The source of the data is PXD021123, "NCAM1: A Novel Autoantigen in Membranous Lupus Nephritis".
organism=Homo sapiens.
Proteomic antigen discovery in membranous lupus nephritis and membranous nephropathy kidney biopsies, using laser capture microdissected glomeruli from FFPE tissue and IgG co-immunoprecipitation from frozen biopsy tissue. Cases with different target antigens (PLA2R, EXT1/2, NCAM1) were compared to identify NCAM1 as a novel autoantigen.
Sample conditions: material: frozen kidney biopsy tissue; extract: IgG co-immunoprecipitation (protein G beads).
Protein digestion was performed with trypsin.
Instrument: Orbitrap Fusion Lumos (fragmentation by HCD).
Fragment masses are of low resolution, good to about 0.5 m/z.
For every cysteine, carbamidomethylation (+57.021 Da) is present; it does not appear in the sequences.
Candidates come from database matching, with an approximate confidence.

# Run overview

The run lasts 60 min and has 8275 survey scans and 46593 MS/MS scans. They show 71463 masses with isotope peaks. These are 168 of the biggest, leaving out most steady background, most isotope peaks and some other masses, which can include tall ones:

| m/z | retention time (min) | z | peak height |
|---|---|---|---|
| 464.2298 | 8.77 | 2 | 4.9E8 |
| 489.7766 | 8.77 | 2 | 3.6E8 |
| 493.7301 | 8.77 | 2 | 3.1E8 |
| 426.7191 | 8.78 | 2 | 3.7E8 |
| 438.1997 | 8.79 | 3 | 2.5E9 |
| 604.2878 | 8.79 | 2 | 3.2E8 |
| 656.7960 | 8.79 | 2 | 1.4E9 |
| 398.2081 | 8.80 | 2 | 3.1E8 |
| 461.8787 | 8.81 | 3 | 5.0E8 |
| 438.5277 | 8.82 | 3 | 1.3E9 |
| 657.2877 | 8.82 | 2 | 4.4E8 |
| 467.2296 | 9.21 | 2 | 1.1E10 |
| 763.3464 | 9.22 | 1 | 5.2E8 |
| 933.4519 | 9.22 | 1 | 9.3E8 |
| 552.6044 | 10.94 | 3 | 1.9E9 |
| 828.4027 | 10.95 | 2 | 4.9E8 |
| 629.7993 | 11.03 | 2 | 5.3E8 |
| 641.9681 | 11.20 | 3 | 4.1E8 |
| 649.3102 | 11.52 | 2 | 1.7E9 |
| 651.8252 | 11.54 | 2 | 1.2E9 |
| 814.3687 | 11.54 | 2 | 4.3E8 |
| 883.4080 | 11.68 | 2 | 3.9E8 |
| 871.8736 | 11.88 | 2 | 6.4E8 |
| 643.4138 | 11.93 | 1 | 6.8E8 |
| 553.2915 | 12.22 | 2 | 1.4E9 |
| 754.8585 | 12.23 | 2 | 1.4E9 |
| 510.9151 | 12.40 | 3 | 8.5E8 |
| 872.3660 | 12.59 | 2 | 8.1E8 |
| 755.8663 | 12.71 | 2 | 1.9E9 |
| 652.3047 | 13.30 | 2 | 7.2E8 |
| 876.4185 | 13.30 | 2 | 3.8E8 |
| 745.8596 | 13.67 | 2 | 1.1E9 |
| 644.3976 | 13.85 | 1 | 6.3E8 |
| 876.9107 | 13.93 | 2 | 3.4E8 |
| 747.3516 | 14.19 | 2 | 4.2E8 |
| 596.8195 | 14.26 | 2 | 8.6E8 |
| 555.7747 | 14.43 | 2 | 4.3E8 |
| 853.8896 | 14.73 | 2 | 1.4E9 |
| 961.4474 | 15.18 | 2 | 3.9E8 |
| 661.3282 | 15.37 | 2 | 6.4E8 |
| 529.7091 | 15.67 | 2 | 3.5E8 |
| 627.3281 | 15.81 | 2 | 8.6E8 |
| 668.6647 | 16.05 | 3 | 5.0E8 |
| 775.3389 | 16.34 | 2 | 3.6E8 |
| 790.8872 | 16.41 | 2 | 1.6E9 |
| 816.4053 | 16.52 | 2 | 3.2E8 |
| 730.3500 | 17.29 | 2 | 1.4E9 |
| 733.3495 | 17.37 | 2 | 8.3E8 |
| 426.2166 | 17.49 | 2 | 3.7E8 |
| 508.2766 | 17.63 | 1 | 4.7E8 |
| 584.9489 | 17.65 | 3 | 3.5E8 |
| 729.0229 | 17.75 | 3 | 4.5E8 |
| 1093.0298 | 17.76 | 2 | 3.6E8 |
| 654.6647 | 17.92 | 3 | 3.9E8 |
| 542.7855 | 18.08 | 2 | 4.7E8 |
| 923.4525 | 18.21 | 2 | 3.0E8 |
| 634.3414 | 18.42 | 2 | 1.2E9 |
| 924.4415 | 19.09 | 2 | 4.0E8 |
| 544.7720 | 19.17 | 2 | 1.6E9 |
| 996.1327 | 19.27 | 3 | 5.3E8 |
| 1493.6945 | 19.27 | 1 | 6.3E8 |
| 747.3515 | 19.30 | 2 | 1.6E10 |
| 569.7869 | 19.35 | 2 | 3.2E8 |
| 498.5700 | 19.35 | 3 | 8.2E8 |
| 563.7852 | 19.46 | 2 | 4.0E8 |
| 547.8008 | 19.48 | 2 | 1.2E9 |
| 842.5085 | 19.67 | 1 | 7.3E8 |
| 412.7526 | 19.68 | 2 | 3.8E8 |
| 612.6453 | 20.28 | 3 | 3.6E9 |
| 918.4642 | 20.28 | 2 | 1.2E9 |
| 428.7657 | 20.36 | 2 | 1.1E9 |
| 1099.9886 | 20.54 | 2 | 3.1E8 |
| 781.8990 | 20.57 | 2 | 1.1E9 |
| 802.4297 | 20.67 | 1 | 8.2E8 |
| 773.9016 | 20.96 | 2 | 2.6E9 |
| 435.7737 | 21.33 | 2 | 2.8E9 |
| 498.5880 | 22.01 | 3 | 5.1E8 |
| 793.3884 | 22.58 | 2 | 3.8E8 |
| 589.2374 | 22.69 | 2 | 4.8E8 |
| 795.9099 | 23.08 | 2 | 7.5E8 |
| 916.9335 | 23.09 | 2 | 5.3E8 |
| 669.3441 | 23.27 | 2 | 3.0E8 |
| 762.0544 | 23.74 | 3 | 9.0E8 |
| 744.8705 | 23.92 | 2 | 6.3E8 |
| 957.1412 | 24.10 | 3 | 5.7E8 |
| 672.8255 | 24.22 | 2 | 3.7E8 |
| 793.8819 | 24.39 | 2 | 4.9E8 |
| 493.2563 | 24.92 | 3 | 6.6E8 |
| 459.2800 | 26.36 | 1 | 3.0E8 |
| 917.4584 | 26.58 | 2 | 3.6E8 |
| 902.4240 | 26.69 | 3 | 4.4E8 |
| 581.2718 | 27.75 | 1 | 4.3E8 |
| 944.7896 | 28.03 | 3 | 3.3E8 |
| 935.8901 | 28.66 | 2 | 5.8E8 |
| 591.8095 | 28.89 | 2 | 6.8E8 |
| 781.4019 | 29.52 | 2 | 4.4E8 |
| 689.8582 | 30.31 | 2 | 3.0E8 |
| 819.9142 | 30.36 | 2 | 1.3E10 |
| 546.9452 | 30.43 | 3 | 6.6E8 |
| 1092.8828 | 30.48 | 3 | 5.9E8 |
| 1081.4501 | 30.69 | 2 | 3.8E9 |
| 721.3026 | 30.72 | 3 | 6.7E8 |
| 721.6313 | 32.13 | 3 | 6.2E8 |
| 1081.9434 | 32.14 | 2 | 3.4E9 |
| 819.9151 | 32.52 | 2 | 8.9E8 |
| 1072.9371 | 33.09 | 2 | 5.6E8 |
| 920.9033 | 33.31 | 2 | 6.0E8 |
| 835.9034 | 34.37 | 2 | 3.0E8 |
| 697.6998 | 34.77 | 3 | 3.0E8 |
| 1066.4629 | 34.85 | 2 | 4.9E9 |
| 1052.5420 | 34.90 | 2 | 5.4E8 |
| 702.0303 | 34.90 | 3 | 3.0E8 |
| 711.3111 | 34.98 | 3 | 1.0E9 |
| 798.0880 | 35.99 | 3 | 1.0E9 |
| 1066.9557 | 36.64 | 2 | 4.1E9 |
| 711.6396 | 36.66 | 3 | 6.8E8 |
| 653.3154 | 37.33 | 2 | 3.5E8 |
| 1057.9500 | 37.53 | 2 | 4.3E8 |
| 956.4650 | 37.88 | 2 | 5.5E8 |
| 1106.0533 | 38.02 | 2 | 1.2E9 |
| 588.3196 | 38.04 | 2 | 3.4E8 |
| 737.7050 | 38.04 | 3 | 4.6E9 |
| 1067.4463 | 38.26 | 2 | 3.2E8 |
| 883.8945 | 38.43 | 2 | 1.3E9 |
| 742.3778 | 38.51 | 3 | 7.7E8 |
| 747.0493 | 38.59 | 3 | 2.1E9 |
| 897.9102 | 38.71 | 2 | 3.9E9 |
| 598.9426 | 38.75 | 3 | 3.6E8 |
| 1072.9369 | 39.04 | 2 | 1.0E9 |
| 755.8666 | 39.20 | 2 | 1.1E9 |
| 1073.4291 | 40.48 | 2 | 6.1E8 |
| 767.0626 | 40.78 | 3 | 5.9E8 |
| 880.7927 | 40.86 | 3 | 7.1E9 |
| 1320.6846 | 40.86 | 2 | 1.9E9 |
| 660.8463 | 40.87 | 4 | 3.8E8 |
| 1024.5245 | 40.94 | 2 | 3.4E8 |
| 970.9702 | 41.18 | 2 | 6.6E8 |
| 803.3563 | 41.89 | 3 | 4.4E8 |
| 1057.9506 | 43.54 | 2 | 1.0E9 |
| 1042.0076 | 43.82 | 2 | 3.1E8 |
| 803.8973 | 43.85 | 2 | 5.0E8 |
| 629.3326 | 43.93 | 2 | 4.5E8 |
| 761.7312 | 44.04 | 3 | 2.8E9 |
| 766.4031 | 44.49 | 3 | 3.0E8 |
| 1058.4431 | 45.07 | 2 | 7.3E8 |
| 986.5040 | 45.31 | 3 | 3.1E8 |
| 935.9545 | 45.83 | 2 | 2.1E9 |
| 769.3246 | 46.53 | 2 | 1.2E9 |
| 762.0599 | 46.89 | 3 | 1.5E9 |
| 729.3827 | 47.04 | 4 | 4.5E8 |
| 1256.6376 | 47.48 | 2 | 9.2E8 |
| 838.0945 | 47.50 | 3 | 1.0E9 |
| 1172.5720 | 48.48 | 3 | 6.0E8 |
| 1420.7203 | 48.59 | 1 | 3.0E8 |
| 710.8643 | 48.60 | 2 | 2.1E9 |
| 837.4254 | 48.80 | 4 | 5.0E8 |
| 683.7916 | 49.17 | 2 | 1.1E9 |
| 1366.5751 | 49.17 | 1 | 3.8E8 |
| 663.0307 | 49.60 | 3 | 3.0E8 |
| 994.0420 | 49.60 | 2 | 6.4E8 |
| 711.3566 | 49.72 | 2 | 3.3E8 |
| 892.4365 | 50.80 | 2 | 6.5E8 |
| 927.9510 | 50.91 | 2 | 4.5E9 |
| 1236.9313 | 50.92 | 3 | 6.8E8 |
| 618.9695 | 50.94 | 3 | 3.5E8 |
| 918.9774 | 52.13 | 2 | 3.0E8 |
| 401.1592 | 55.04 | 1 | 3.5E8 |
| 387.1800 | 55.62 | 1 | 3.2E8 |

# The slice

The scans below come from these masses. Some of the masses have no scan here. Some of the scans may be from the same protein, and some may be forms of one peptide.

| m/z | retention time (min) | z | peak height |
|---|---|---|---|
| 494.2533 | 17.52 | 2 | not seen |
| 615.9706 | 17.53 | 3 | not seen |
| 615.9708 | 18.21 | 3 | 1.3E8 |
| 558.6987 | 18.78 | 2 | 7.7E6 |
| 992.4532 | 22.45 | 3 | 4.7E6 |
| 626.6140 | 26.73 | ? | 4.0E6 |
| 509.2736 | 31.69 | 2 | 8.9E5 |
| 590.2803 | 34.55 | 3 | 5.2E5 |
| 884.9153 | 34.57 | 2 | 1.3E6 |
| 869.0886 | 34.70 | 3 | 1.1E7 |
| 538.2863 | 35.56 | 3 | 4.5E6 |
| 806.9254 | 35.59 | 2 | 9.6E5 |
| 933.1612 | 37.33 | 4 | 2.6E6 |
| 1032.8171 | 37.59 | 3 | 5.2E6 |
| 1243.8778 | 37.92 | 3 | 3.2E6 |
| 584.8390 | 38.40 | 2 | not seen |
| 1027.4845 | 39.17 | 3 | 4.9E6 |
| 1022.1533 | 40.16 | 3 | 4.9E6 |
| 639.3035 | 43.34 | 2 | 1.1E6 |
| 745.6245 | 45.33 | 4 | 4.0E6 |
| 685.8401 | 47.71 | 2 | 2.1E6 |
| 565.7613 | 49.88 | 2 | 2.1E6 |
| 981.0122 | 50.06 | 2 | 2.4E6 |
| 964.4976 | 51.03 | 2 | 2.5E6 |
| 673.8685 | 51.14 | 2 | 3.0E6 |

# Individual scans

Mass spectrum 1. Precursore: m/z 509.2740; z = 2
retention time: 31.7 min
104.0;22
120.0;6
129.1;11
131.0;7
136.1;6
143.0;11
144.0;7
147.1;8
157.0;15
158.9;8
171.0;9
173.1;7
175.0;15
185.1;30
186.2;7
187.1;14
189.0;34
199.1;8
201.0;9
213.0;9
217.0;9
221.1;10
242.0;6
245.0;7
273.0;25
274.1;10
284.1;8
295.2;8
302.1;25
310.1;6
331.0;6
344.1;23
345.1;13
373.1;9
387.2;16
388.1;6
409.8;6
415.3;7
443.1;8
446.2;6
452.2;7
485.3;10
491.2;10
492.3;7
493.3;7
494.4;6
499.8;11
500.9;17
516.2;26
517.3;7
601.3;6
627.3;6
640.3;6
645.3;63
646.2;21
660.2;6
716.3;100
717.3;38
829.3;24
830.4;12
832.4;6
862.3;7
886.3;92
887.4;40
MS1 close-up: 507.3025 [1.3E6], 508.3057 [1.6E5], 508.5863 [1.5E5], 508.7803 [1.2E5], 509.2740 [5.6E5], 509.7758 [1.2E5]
Peak identities:
y1-18 157.0
imm W 158.9
y1 175.0
a2 217.0
b2 245.0
b3-18 284.1
b3 302.1
b4 373.1
y6(2+) 387.2
y4-18 627.3
y4 645.3
y4 M+1 646.2
y5 716.3
y5 M+1 717.3
y7 886.3
y7 M+1 887.4
Candidate peptides:
* MLGAQWRR: 0.99
Source protein: Isoform 2 of Matrin-3 (MATR3, P43243-2)

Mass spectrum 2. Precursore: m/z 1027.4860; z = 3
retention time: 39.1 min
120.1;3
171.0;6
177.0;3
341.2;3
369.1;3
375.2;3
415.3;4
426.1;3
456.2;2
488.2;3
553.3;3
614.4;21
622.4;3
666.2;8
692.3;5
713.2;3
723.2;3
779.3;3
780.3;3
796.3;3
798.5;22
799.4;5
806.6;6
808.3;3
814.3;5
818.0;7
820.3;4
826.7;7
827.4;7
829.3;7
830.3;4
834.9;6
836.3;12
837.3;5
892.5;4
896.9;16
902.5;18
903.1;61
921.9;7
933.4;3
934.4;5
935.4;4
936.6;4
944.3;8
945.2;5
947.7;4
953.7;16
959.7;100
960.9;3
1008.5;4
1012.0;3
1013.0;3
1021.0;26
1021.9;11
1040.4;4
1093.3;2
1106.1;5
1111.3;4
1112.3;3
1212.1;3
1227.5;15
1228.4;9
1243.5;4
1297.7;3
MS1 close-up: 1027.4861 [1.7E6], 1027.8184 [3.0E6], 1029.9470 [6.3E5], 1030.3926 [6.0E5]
Peak identities: -
Candidate peptides: unassigned

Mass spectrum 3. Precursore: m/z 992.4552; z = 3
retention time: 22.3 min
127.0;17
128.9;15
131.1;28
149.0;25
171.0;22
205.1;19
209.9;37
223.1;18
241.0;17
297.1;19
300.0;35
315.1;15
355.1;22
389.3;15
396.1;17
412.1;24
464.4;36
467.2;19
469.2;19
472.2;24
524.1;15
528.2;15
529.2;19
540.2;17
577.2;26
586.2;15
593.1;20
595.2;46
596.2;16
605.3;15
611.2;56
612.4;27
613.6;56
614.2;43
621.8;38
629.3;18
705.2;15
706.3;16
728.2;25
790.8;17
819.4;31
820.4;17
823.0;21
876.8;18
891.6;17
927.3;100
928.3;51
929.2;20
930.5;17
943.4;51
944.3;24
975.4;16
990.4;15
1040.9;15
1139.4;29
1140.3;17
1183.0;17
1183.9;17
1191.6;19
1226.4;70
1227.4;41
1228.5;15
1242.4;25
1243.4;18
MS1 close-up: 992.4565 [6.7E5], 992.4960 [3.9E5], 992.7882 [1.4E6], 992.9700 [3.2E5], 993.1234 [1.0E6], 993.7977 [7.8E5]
Peak identities:
a2 127.0
a4 297.1
y7(2+) 315.1
b5 396.1
y10(2+) 464.4
b6 467.2
b7 524.1
y6 528.2
b8-18 577.2
b8 595.2
b8 M+1 596.2
y13(2+) 613.6
y7 629.3
y17(2+) 790.8
y18(2+) 819.4
y10 927.3
y10 M+1 928.3
y13 1226.4
y13 M+1 1227.4
Candidate peptides:
* GPP[+15.9949]GAAGAP[+15.9949]GP[+15.9949]QGFQGPAGEP[+15.9949]GEP[+15.9949]GQTGPAGAR: 0.20
* GP[+15.9949]P[+15.9949]GAAGAP[+15.9949]GPQGFQGPAGEP[+15.9949]GEP[+15.9949]GQTGPAGAR: 0.15
These differ only in where the modification sits.
Source protein: Collagen alpha-2(I) chain (COL1A2, P08123), if the peptide is right

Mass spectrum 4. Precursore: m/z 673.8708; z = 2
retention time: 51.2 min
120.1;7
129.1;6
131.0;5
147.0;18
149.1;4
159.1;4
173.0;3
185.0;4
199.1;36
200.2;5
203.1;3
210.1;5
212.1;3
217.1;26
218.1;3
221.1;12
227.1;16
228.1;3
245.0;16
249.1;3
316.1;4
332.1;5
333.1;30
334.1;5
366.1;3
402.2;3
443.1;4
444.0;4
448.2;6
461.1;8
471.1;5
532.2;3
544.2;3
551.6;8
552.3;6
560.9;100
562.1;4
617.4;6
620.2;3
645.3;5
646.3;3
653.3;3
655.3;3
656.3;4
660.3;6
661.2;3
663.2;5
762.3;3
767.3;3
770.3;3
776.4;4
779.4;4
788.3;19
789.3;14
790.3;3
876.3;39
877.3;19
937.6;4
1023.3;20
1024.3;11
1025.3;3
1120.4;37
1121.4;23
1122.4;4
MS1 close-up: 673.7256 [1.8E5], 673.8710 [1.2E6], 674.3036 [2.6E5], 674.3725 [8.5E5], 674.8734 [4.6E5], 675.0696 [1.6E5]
Peak identities:
y1-18 129.1
y1 147.0
imm W 159.1
a2 199.1
b2 227.1
y2-17 316.1
y2 333.1
a4 443.1
y3 448.2
b4 471.1
y4-17 544.2
y9(2+) 560.9
y5 660.3
y5 M+1 661.2
y6 789.3
y6 M+1 790.3
y7 876.3
y7 M+1 877.3
y8 1023.3
y8 M+1 1024.3
y9 1120.4
y9 M+1 1121.4
Candidate peptides:
* ILPFSEVLDWK: 0.99
Source protein: Exostosin-2 (EXT2, Q93063)

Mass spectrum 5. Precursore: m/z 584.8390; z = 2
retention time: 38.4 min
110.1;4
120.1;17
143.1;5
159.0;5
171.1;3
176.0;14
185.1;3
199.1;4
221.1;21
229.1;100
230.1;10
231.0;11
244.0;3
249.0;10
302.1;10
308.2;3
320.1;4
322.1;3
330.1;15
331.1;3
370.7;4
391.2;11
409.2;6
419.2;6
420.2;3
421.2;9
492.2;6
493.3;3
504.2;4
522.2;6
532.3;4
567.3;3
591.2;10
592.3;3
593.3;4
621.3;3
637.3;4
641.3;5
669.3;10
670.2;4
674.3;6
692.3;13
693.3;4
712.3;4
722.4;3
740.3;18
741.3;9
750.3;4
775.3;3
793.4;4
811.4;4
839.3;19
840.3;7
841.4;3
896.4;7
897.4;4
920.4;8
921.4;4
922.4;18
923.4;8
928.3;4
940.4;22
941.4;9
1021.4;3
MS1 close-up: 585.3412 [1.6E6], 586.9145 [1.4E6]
Peak identities:
imm H 110.1
a2 221.1
y2 229.1
b2-18 231.0
b2 249.0
b3-18 302.1
b3 320.1
y3 330.1
a4 391.2
b4 419.2
a5 504.2
b5 532.3
y6 637.3
a6 641.3
b6 669.3
b6 M+1 670.2
a7 712.3
b7-18 722.4
b7 740.3
b7 M+1 741.3
y7 750.3
a8 811.4
b8 839.3
b8 M+1 840.3
y9 920.4
y9 M+1 921.4
b9-18 922.4
b9-18 M+1 923.4
b9 940.4
b9 M+1 941.4
y10 1021.4
Candidate peptides:
* FTAVIHAVTPL: 0.99
Source protein: Exostosin-1 (EXT1, Q16394)

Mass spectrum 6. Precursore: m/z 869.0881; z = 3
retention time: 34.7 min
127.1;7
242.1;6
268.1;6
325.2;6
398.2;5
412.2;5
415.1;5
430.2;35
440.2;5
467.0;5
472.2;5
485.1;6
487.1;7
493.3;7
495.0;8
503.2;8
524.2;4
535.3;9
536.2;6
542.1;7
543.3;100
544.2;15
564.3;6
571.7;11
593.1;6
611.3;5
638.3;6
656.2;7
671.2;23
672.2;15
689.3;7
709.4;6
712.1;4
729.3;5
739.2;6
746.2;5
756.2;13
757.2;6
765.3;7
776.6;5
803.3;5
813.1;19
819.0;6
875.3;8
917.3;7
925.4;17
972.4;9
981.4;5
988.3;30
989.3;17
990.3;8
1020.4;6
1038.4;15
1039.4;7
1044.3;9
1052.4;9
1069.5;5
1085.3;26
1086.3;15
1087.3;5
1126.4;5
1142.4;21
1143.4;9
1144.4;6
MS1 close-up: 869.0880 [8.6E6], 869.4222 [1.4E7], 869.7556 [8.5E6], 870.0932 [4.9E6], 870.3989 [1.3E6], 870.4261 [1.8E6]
Peak identities:
y4-18 412.2
y4 430.2
b6-18 485.1
b6 503.2
b7-18 542.1
y11(2+) 543.3
y12(2+) 571.7
y7 671.2
b9 756.2
b9 M+1 757.2
y18(2+) 813.1
y9 875.3
y21(2+) 925.4
b12 981.4
y10 988.3
y10 M+1 989.3
b13-18 1020.4
b13 1038.4
b13 M+1 1039.4
y24(2+) 1052.4
y11 1085.3
y11 M+1 1086.3
y12 1142.4
y12 M+1 1143.4
Candidate peptides:
* GSDGSVGPVGPAGPIGSAGPP[+15.9949]GFP[+15.9949]GAP[+15.9949]GP[+15.9949]K: 0.40
Source protein: Collagen alpha-2(I) chain (COL1A2, P08123), if the peptide is right

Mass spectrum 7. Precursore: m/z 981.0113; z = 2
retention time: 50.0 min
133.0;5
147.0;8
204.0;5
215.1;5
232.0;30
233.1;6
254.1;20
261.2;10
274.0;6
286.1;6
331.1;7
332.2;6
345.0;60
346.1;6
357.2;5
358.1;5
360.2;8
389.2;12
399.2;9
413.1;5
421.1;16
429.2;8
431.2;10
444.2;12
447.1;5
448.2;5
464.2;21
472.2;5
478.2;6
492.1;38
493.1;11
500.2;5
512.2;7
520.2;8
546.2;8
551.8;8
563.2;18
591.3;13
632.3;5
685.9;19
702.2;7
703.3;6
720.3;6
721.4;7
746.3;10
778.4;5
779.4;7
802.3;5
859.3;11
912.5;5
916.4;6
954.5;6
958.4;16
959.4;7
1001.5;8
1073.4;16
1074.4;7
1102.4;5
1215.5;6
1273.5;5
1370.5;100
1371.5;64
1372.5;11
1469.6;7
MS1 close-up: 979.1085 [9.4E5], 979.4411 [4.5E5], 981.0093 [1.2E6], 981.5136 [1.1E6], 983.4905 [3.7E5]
Peak identities:
a2 204.0
b2 232.0
b3 345.0
y3 389.2
a4 464.2
b4 492.1
b4 M+1 493.1
a5 563.2
b5 591.3
y5 632.3
y12(2+) 685.9
y6 746.3
y7 859.3
y8 958.4
y8 M+1 959.4
y9 1073.4
y9 M+1 1074.4
b10 1102.4
b11 1215.5
y11 1273.5
y12 1370.5
y12 M+1 1371.5
y13 1469.6
Candidate peptides:
* ACLFVPSIDVLNQN[+0.9840]TLR: 0.80
* ACLFVPSIDVLNQ[+0.9840]NTLR: 0.15
These differ only in where the modification sits.
Source protein: Exostosin-2 (EXT2, Q93063)

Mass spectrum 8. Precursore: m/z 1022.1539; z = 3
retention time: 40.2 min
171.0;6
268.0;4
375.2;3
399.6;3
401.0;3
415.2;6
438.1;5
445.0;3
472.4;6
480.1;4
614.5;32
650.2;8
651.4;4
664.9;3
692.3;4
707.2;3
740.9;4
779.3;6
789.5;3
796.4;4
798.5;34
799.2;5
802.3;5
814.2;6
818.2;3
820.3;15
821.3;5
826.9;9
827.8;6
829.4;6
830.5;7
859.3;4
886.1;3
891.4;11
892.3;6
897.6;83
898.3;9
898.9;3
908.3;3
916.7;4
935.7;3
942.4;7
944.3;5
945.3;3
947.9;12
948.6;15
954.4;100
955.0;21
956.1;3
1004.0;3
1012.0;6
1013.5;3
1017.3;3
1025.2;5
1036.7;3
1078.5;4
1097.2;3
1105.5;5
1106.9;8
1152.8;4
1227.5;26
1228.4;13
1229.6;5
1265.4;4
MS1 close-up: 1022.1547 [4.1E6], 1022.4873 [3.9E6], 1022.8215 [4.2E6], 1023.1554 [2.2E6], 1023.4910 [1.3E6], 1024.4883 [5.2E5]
Peak identities:
b5 472.4
y11(2+) 614.5
y6 692.3
y15(2+) 798.5
y16(2+) 826.9
y7 829.4
y27-18(3+) 891.4
y27(3+) 897.6
y8 944.3
y8 M+1 945.3
y29-17(3+) or y29-18(3+) 948.6
y29(3+) 954.4
y11 1227.5
y11 M+1 1228.4
Candidate peptides:
* GFP[+15.9949]GPP[+15.9949]GP[+15.9949]DGLPGSMGPP[+15.9949]GTPSVDHGFLVTR: 0.25
* GFP[+15.9949]GPP[+15.9949]GPDGLP[+15.9949]GSMGP[+15.9949]PGTPSVDHGFLVTR: 0.10
These differ only in where the modification sits.
Source protein: Collagen alpha-1(IV) chain (COL4A1, P02462), if the peptide is right

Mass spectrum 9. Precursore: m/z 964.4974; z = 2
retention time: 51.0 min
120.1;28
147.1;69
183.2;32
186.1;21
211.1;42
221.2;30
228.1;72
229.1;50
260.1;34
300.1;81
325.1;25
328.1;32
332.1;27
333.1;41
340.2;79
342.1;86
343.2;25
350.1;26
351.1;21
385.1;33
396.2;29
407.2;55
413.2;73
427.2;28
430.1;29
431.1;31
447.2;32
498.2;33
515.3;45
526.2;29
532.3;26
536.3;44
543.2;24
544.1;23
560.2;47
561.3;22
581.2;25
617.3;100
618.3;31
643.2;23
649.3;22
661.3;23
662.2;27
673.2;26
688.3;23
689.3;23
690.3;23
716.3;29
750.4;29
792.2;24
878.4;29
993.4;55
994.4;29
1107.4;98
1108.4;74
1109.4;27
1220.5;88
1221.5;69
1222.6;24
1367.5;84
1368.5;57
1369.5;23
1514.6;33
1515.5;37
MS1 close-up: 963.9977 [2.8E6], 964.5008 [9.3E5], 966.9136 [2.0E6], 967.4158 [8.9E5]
Peak identities:
imm F 120.1
y1 147.1
b2 228.1
y2 260.1
b3-17 325.1
b3 342.1
b4-17 396.2
y3 407.2
b4 413.2
a5 532.3
y4 536.3
b5-17 543.2
b5 560.2
b5 M+1 561.3
y5 649.3
y6 750.4
a7 792.2
y7 878.4
y8 993.4
y8 M+1 994.4
y10 1221.5
y10 M+1 1222.6
y12 1515.5
Candidate peptides:
* INNAFFLN[+0.9840]DQTLEFLK: 0.80
* INNAFFLNDQTLEFLK isolated at M+1: 0.15
Deamidation and a 13C precursor both add about 1 Da.
Source protein: Collectrin (CLTRN, Q9HBJ8)

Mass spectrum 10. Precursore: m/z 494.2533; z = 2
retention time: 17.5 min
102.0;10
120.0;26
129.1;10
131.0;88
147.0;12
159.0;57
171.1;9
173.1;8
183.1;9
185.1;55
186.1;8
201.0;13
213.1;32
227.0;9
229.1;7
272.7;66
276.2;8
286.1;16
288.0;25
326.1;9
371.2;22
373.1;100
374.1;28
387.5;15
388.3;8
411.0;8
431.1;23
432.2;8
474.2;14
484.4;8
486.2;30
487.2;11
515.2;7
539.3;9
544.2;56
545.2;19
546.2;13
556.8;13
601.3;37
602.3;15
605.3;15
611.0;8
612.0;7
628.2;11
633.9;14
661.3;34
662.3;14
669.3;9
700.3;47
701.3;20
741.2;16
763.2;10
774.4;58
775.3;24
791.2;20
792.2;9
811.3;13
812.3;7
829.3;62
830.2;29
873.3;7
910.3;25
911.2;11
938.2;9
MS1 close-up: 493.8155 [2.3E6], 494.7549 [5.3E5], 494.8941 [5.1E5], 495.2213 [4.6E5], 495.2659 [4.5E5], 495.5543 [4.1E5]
Peak identities:
y1-18 129.1
a2 131.0
y1 147.0
b2 159.0
y2 276.2
b3 288.0
y3 373.1
y3 M+1 374.1
a5 474.2
y4 486.2
y4 M+1 487.2
y5 601.3
y5 M+1 602.3
y6 700.3
y6 M+1 701.3
y7-18 811.3
y7 829.3
y7 M+1 830.2
Candidate peptides:
* SAEVDLPEK: 0.99
Source protein: Exostosin-2 (EXT2, Q93063)

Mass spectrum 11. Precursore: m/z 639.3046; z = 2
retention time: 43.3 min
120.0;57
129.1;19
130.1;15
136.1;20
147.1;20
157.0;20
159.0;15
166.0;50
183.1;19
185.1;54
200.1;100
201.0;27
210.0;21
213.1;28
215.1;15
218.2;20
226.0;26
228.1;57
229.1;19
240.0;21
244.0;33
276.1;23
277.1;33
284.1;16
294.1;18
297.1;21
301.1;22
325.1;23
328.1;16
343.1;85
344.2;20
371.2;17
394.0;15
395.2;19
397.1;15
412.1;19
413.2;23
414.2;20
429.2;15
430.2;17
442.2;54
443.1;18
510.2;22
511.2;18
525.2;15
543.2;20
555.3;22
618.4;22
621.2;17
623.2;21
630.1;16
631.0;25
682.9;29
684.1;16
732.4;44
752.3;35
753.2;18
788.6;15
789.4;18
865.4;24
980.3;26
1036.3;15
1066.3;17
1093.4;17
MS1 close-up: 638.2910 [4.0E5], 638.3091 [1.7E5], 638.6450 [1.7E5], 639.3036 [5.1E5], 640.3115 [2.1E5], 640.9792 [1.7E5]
Peak identities: -
Candidate peptides: no reliable match

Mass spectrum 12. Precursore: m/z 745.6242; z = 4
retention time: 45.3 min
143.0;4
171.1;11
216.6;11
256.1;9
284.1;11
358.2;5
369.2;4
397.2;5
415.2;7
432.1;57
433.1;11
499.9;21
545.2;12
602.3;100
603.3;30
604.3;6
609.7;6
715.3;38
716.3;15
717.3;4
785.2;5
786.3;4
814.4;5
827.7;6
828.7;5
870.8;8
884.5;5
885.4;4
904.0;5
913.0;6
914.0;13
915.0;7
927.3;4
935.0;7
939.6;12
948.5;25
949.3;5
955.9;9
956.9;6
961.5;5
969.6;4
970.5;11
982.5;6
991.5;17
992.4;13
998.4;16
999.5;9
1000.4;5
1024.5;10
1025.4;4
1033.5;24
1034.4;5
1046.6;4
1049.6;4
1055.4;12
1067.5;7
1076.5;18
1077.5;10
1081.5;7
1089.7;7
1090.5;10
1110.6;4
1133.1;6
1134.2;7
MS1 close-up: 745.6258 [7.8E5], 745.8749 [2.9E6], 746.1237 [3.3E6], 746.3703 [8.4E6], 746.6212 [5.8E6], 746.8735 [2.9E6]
Peak identities: -
Candidate peptides: no confident match

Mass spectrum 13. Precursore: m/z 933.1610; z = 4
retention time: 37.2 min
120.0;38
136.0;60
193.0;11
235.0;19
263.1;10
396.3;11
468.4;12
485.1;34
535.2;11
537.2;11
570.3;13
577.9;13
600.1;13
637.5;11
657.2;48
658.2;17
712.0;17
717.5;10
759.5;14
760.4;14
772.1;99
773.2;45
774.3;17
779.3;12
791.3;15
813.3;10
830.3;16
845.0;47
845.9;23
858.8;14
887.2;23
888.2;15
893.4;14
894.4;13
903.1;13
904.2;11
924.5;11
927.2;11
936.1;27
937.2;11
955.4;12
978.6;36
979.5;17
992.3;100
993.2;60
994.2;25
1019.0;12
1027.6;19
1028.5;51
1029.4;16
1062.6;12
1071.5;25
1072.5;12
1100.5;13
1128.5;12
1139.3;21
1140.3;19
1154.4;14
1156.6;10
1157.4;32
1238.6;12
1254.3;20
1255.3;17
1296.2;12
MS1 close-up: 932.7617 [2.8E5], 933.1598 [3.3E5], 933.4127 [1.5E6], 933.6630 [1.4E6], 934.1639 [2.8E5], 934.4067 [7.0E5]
Peak identities:
imm F 120.0
imm Y 136.0
y3 485.1
y9(2+) 570.3
y4 600.1
y5 657.2
y5 M+1 658.2
y6 772.1
y6 M+1 773.2
b9 830.3
b19(2+) 845.0
b10 887.2
b10 M+1 888.2
b20(2+) 893.4
b22(2+) 978.6
y8 992.3
y8 M+1 993.2
b23-18(2+) 1019.0
b23(2+) 1028.5
b24(2+) 1071.5
b26(2+) 1128.5
y9 1139.3
y9 M+1 1140.3
b13 1154.4
b27(2+) 1157.4
b28(2+) 1238.6
y10 1254.3
y10 M+1 1255.3
b29(2+) 1296.2
Candidate peptides:
* GPQGHQGPAGP[+15.9949]PGP[+15.9949]P[+15.9949]GPPGPP[+15.9949]GVSGGGYDFGYDGDFYR: 0.15
* GPQGHQGPAGP[+15.9949]PGP[+15.9949]PGPP[+15.9949]GPP[+15.9949]GVSGGGYDFGYDGDFYR: 0.15
* GPQGHQGPAGPP[+15.9949]GP[+15.9949]PGPPGP[+15.9949]P[+15.9949]GVSGGGYDFGYDGDFYR: 0.10
* GPQGHQGPAGP[+15.9949]PGPP[+15.9949]GPPGP[+15.9949]P[+15.9949]GVSGGGYDFGYDGDFYR: 0.10
These differ only in where the modification sits.
Source protein: Collagen alpha-2(I) chain (COL1A2, P08123), if the peptide is right

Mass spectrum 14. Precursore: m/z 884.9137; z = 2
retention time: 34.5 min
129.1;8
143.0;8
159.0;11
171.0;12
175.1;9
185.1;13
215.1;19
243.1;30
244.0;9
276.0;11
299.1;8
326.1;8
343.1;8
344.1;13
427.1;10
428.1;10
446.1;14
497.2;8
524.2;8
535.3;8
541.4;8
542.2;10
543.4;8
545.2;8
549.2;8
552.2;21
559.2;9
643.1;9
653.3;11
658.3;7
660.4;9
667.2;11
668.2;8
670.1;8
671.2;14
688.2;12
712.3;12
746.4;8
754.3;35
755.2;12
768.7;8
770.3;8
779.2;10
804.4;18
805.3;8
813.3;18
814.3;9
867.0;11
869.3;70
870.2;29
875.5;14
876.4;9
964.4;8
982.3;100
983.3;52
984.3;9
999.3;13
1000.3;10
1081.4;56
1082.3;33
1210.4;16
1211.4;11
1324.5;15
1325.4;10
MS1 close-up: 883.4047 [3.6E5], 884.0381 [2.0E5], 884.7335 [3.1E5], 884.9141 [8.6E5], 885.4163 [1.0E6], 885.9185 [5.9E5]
Peak identities:
y1 175.1
a2 215.1
b2 243.1
y2 276.0
b3-18 326.1
b3 344.1
b4-18 427.1
b5-17 542.2
y4 552.2
b5 559.2
y5 667.2
b6-18 670.1
b6-17 671.2
b6 688.2
y6 754.3
y6 M+1 755.2
b7-17 770.3
y7 869.3
y7 M+1 870.2
y8-18 964.4
y8 982.3
y8 M+1 983.3
y9 1081.4
y9 M+1 1082.3
y10 1210.4
y10 M+1 1211.4
y11 1324.5
y11 M+1 1325.4
Candidate peptides:
* LETTNEVIDSDFETR: 0.99
Source protein: C-type lectin domain family 18 member A (CLEC18A, A5D8T8) (or a close relative)

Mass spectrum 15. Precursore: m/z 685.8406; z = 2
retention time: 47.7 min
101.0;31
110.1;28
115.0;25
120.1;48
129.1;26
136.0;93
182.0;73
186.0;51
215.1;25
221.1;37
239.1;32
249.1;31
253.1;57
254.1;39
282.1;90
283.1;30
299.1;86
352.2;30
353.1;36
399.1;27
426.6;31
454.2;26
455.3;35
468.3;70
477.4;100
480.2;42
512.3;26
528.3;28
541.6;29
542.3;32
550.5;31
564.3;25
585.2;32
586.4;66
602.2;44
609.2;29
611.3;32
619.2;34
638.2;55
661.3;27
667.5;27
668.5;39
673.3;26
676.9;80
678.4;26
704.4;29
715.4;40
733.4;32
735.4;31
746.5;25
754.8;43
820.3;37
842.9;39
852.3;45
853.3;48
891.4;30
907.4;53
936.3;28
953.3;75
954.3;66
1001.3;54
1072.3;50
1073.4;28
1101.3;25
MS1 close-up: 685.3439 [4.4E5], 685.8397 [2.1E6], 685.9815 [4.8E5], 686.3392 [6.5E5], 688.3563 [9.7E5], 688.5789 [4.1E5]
Peak identities:
a1 101.0
imm H 110.1
imm F 120.1
imm Y 136.0
y1 182.0
b2 186.0
y2 253.1
b3-17 282.1
b3 299.1
b4-17 353.1
b6-18 602.2
y5 638.2
parent-18(2+) 676.9
b7 733.4
y8 1001.3
y9 1072.3
y9 M+1 1073.4
Candidate peptides:
* QGLASYLHTFAY: 0.99
Source protein: Aminopeptidase N (ANPEP, P15144)

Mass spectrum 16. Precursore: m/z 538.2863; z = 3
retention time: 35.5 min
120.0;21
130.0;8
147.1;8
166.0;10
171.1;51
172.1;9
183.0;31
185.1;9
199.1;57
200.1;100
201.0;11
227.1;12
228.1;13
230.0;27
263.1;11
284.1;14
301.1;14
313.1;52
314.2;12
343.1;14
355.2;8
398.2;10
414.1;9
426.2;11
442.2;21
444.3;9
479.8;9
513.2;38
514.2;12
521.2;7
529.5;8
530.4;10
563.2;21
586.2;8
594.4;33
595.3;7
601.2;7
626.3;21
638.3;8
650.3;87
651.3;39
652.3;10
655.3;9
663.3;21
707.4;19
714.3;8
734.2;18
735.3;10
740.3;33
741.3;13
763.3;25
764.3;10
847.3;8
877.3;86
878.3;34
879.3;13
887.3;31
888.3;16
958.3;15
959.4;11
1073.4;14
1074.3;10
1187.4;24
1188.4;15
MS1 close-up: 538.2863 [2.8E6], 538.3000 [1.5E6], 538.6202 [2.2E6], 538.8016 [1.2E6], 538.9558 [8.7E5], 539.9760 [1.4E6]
Peak identities:
imm F 120.0
y1-17 130.0
y1 147.1
b2-17 183.0
b2 200.1
y2 284.1
b3 313.1
y3 355.2
a4 398.2
b4 426.2
y4 442.2
y8(2+) 444.3
y9(2+) 479.8
y5 513.2
y5 M+1 514.2
b11(2+) 586.2
y11(2+) 594.4
y6 626.3
b6-17 638.3
b6 655.3
y13(2+) 707.4
b14(2+) 734.2
y7 740.3
y7 M+1 741.3
y8 887.3
y8 M+1 888.3
y9 958.3
y9 M+1 959.4
y10 1073.4
y10 M+1 1074.3
y11 1187.4
y11 M+1 1188.4
Candidate peptides:
* AQIINDAFNLASAHK: 0.99
Source protein: Aminopeptidase N (ANPEP, P15144)

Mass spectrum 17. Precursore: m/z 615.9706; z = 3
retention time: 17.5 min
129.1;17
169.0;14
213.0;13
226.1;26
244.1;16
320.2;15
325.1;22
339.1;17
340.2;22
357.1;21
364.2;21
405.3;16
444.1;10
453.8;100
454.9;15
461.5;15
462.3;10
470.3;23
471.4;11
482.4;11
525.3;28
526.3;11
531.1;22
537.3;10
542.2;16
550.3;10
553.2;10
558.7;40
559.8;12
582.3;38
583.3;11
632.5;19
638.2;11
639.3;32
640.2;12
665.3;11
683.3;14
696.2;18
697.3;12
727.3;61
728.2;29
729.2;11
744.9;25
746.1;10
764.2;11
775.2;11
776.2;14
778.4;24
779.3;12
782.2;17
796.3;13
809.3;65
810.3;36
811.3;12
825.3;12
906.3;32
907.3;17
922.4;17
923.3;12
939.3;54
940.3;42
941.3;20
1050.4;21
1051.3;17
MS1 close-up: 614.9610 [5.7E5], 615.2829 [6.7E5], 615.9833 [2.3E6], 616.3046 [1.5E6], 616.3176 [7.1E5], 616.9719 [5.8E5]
Peak identities:
a3 244.1
y7(2+) 320.2
y9(2+) 405.3
y10(2+) 453.8
y11(2+) 482.4
y6 542.2
y13(2+) 582.3
y7 639.3
y7 M+1 640.2
b8 683.3
y8 696.2
b9 796.3
y9 809.3
y9 M+1 810.3
y10 906.3
y10 M+1 907.3
y12 1050.4
y12 M+1 1051.3
Candidate peptides:
* TGP[+15.9949]P[+15.9949]GPSGISGPP[+15.9949]GPP[+15.9949]GPAGK: 0.30
Source protein: Collagen alpha-2(I) chain (COL1A2, P08123), if the peptide is right

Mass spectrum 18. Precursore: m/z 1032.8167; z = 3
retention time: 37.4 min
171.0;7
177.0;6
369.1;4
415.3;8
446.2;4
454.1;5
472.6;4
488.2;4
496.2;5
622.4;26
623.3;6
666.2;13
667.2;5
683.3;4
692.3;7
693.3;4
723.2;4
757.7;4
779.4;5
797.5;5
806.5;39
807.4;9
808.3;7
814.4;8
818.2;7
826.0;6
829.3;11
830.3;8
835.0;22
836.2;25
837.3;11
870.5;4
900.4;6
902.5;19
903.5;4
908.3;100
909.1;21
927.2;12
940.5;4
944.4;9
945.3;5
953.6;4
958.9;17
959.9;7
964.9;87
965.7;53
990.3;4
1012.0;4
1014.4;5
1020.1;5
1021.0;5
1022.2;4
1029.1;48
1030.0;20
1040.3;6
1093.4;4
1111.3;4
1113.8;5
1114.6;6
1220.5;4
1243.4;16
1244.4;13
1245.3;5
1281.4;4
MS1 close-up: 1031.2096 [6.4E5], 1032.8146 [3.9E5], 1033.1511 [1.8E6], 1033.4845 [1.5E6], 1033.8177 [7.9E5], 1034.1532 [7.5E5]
Peak identities:
a2 177.0
y7(2+) 415.3
b5-18 454.1
y8(2+) 472.6
y4 488.2
y11(2+) 622.4
y6 692.3
y6 M+1 693.3
y15(2+) 806.5
y7 829.3
y7 M+1 830.3
y16(2+) 835.0
y17(2+) 900.4
y27(3+) 908.3
y8 944.4
y8 M+1 945.3
y29-18(3+) or y29-17(3+) 958.9
y29(3+) 964.9
y20(2+) 1029.1
b11 1040.3
y11 1243.4
y11 M+1 1244.4
Candidate peptides:
* GFP[+15.9949]GPP[+15.9949]GP[+15.9949]DGLP[+15.9949]GSMGPP[+15.9949]GTP[+15.9949]SVDHGFLVTR: 0.25
* GFP[+15.9949]GP[+15.9949]P[+15.9949]GPDGLP[+15.9949]GSMGPP[+15.9949]GTP[+15.9949]SVDHGFLVTR: 0.10
These differ only in where the modification sits.
Source protein: Collagen alpha-1(IV) chain (COL4A1, P02462), if the peptide is right

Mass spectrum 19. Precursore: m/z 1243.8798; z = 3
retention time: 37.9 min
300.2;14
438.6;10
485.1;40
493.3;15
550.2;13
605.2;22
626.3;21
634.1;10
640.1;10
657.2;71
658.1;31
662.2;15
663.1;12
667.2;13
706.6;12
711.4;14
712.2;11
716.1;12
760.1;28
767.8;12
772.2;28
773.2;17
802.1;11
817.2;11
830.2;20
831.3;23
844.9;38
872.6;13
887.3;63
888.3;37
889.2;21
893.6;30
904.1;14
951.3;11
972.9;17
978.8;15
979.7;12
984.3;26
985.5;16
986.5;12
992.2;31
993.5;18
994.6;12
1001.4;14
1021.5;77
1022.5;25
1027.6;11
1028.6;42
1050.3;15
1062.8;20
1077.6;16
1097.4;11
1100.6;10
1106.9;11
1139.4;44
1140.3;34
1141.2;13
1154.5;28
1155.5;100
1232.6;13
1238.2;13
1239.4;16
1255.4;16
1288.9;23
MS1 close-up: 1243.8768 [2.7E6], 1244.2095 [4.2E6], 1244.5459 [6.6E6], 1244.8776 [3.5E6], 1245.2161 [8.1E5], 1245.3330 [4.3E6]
Peak identities:
y3 485.1
b6 605.2
b14(2+) 626.3
y5-17 640.1
y5 657.2
y5 M+1 658.1
b7 662.2
b16(2+) 711.4
y6 772.2
y6 M+1 773.2
b9 830.2
b19(2+) 844.9
b10 887.3
b10 M+1 888.3
b20(2+) 893.6
y18(2+) 972.9
b22(2+) 978.8
b11 984.3
b11 M+1 985.5
y8 992.2
y19(2+) 1021.5
y20(2+) 1050.3
b12 1097.4
y21(2+) 1106.9
y9 1139.4
y9 M+1 1140.3
b13 1154.5
y25(2+) 1288.9
Candidate peptides:
* GPQGHQGPAGPP[+15.9949]GPP[+15.9949]GPP[+15.9949]GPP[+15.9949]GVSGGGYDFGYDGDFYR: 0.65
Source protein: Collagen alpha-2(I) chain (COL1A2, P08123), if the peptide is right

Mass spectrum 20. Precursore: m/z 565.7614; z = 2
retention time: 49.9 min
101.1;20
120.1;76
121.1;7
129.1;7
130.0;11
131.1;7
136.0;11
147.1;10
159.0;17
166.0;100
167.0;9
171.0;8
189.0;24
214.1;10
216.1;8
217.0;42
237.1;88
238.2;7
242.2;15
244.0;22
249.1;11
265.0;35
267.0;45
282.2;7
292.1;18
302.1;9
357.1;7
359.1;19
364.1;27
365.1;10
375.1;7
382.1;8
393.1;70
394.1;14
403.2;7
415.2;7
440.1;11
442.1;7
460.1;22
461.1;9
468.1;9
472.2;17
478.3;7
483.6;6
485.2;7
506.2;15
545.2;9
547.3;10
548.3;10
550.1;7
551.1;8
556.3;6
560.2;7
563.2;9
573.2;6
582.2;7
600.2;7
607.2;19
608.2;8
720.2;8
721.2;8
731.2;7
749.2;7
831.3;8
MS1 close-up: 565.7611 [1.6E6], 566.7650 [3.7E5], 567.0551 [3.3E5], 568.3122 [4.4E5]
Peak identities:
imm F 120.1
imm Y 136.0
imm W 159.0
y1 166.0
a2 237.1
y2-18 249.1
b2 265.0
y2 267.0
y3-18 364.1
b3-18 375.1
y3 382.1
b3 393.1
b3 M+1 394.1
b4 506.2
b5-18 545.2
y4-18 550.1
b5 563.2
y5-18 607.2
y5-18 M+1 608.2
y6-18 720.2
b6-18 731.2
b6 749.2
Candidate peptides:
* TYQIGWDTF: 0.99
Source protein: Collagen alpha-1(XII) chain (COL12A1, Q99715)

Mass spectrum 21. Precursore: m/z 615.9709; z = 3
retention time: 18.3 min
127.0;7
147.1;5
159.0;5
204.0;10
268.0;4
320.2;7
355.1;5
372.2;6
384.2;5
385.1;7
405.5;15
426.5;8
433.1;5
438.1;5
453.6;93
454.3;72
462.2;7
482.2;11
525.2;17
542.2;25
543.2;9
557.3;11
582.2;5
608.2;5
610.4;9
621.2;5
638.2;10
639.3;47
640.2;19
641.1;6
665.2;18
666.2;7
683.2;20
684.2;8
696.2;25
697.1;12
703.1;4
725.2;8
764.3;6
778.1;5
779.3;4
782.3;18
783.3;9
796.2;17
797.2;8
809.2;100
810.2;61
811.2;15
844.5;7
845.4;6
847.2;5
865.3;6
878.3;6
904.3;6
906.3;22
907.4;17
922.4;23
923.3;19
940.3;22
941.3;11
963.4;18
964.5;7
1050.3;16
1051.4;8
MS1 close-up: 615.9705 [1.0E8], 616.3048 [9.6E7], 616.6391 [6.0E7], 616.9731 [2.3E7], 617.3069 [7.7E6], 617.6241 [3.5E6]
Peak identities:
b2 159.0
y2 204.0
y4-17 355.1
b4 385.1
b10-18(2+) 433.1
y10(2+) 453.6
y11(2+) 482.2
y6 542.2
y6 M+1 543.2
y13(2+) 582.2
b7-18 608.2
y7-18 621.2
y7 639.3
y7 M+1 640.2
b8-18 665.2
b8-18 M+1 666.2
b8 683.2
b8 M+1 684.2
y8 696.2
y8 M+1 697.1
b9 796.2
b9 M+1 797.2
y9 809.2
y9 M+1 810.2
y19(2+) 844.5
b10-18 865.3
y10 906.3
b11 940.3
b11 M+1 941.3
y11 963.4
y11 M+1 964.5
y12 1050.3
y12 M+1 1051.4
Candidate peptides:
* TGP[+15.9949]P[+15.9949]GPSGISGPP[+15.9949]GPP[+15.9949]GPAGK: 0.45
* TGPP[+15.9949]GP[+15.9949]SGISGPP[+15.9949]GPP[+15.9949]GPAGK: 0.25
These differ only in where the modification sits.
Source protein: Collagen alpha-2(I) chain (COL1A2, P08123), if the peptide is right

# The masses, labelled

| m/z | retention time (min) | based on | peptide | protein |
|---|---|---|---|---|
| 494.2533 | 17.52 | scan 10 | SAEVDLPEK | EXT2 |
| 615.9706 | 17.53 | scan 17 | TGP[+15.9949]P[+15.9949]GPSGISGPP[+15.9949]GPP[+15.9949]GPAGK (only a guess) | COL1A2, if the peptide is right |
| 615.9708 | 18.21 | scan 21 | TGP[+15.9949]P[+15.9949]GPSGISGPP[+15.9949]GPP[+15.9949]GPAGK (only a guess) | COL1A2, if the peptide is right |
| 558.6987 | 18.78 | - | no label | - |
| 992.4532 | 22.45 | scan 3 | GPP[+15.9949]GAAGAP[+15.9949]GP[+15.9949]QGFQGPAGEP[+15.9949]GEP[+15.9949]GQTGPAGAR (only a guess) | COL1A2, if the peptide is right |
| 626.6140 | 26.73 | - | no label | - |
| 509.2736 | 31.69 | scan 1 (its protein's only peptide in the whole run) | MLGAQWRR | MATR3 (rests on one peptide) |
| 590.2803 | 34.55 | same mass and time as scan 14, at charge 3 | LETTNEVIDSDFETR | CLEC18A (or a close relative) |
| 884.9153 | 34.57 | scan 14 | LETTNEVIDSDFETR | CLEC18A (or a close relative) |
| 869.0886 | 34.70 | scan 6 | GSDGSVGPVGPAGPIGSAGPP[+15.9949]GFP[+15.9949]GAP[+15.9949]GP[+15.9949]K (only a guess) | COL1A2, if the peptide is right |
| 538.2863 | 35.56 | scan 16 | AQIINDAFNLASAHK | ANPEP |
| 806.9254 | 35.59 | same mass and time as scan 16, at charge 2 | AQIINDAFNLASAHK | ANPEP |
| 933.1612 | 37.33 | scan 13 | GPQGHQGPAGP[+15.9949]PGP[+15.9949]P[+15.9949]GPPGPP[+15.9949]GVSGGGYDFGYDGDFYR (only a guess) | COL1A2, if the peptide is right |
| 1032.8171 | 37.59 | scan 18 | GFP[+15.9949]GPP[+15.9949]GP[+15.9949]DGLP[+15.9949]GSMGPP[+15.9949]GTP[+15.9949]SVDHGFLVTR (only a guess) | COL4A1, if the peptide is right |
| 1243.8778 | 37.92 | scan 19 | GPQGHQGPAGPP[+15.9949]GPP[+15.9949]GPP[+15.9949]GPP[+15.9949]GVSGGGYDFGYDGDFYR (uncertain) | COL1A2, if the peptide is right |
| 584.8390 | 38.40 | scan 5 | FTAVIHAVTPL | EXT1 |
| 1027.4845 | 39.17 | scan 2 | no label | - |
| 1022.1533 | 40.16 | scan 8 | GFP[+15.9949]GPP[+15.9949]GP[+15.9949]DGLPGSMGPP[+15.9949]GTPSVDHGFLVTR (only a guess) | COL4A1, if the peptide is right |
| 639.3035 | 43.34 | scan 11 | no label | - |
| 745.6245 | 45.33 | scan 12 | no label | - |
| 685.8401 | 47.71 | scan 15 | QGLASYLHTFAY | ANPEP |
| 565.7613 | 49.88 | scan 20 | TYQIGWDTF | COL12A1 |
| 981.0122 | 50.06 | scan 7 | ACLFVPSIDVLNQN[+0.9840]TLR (site uncertain) | EXT2 |
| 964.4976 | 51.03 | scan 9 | INNAFFLN[+0.9840]DQTLEFLK (uncertain) | CLTRN |
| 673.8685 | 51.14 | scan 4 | ILPFSEVLDWK | EXT2 |

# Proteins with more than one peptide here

- Scans 4, 7 and 10: 3 peptides of Exostosin-2 (EXT2, Q93063). These scans cover residues 150-166, 237-245 and 349-359 of its 718 residues.
- Scans 15 and 16: 2 peptides of Aminopeptidase N (ANPEP, P15144). These scans cover residues 498-509 and 659-673 of its 967 residues.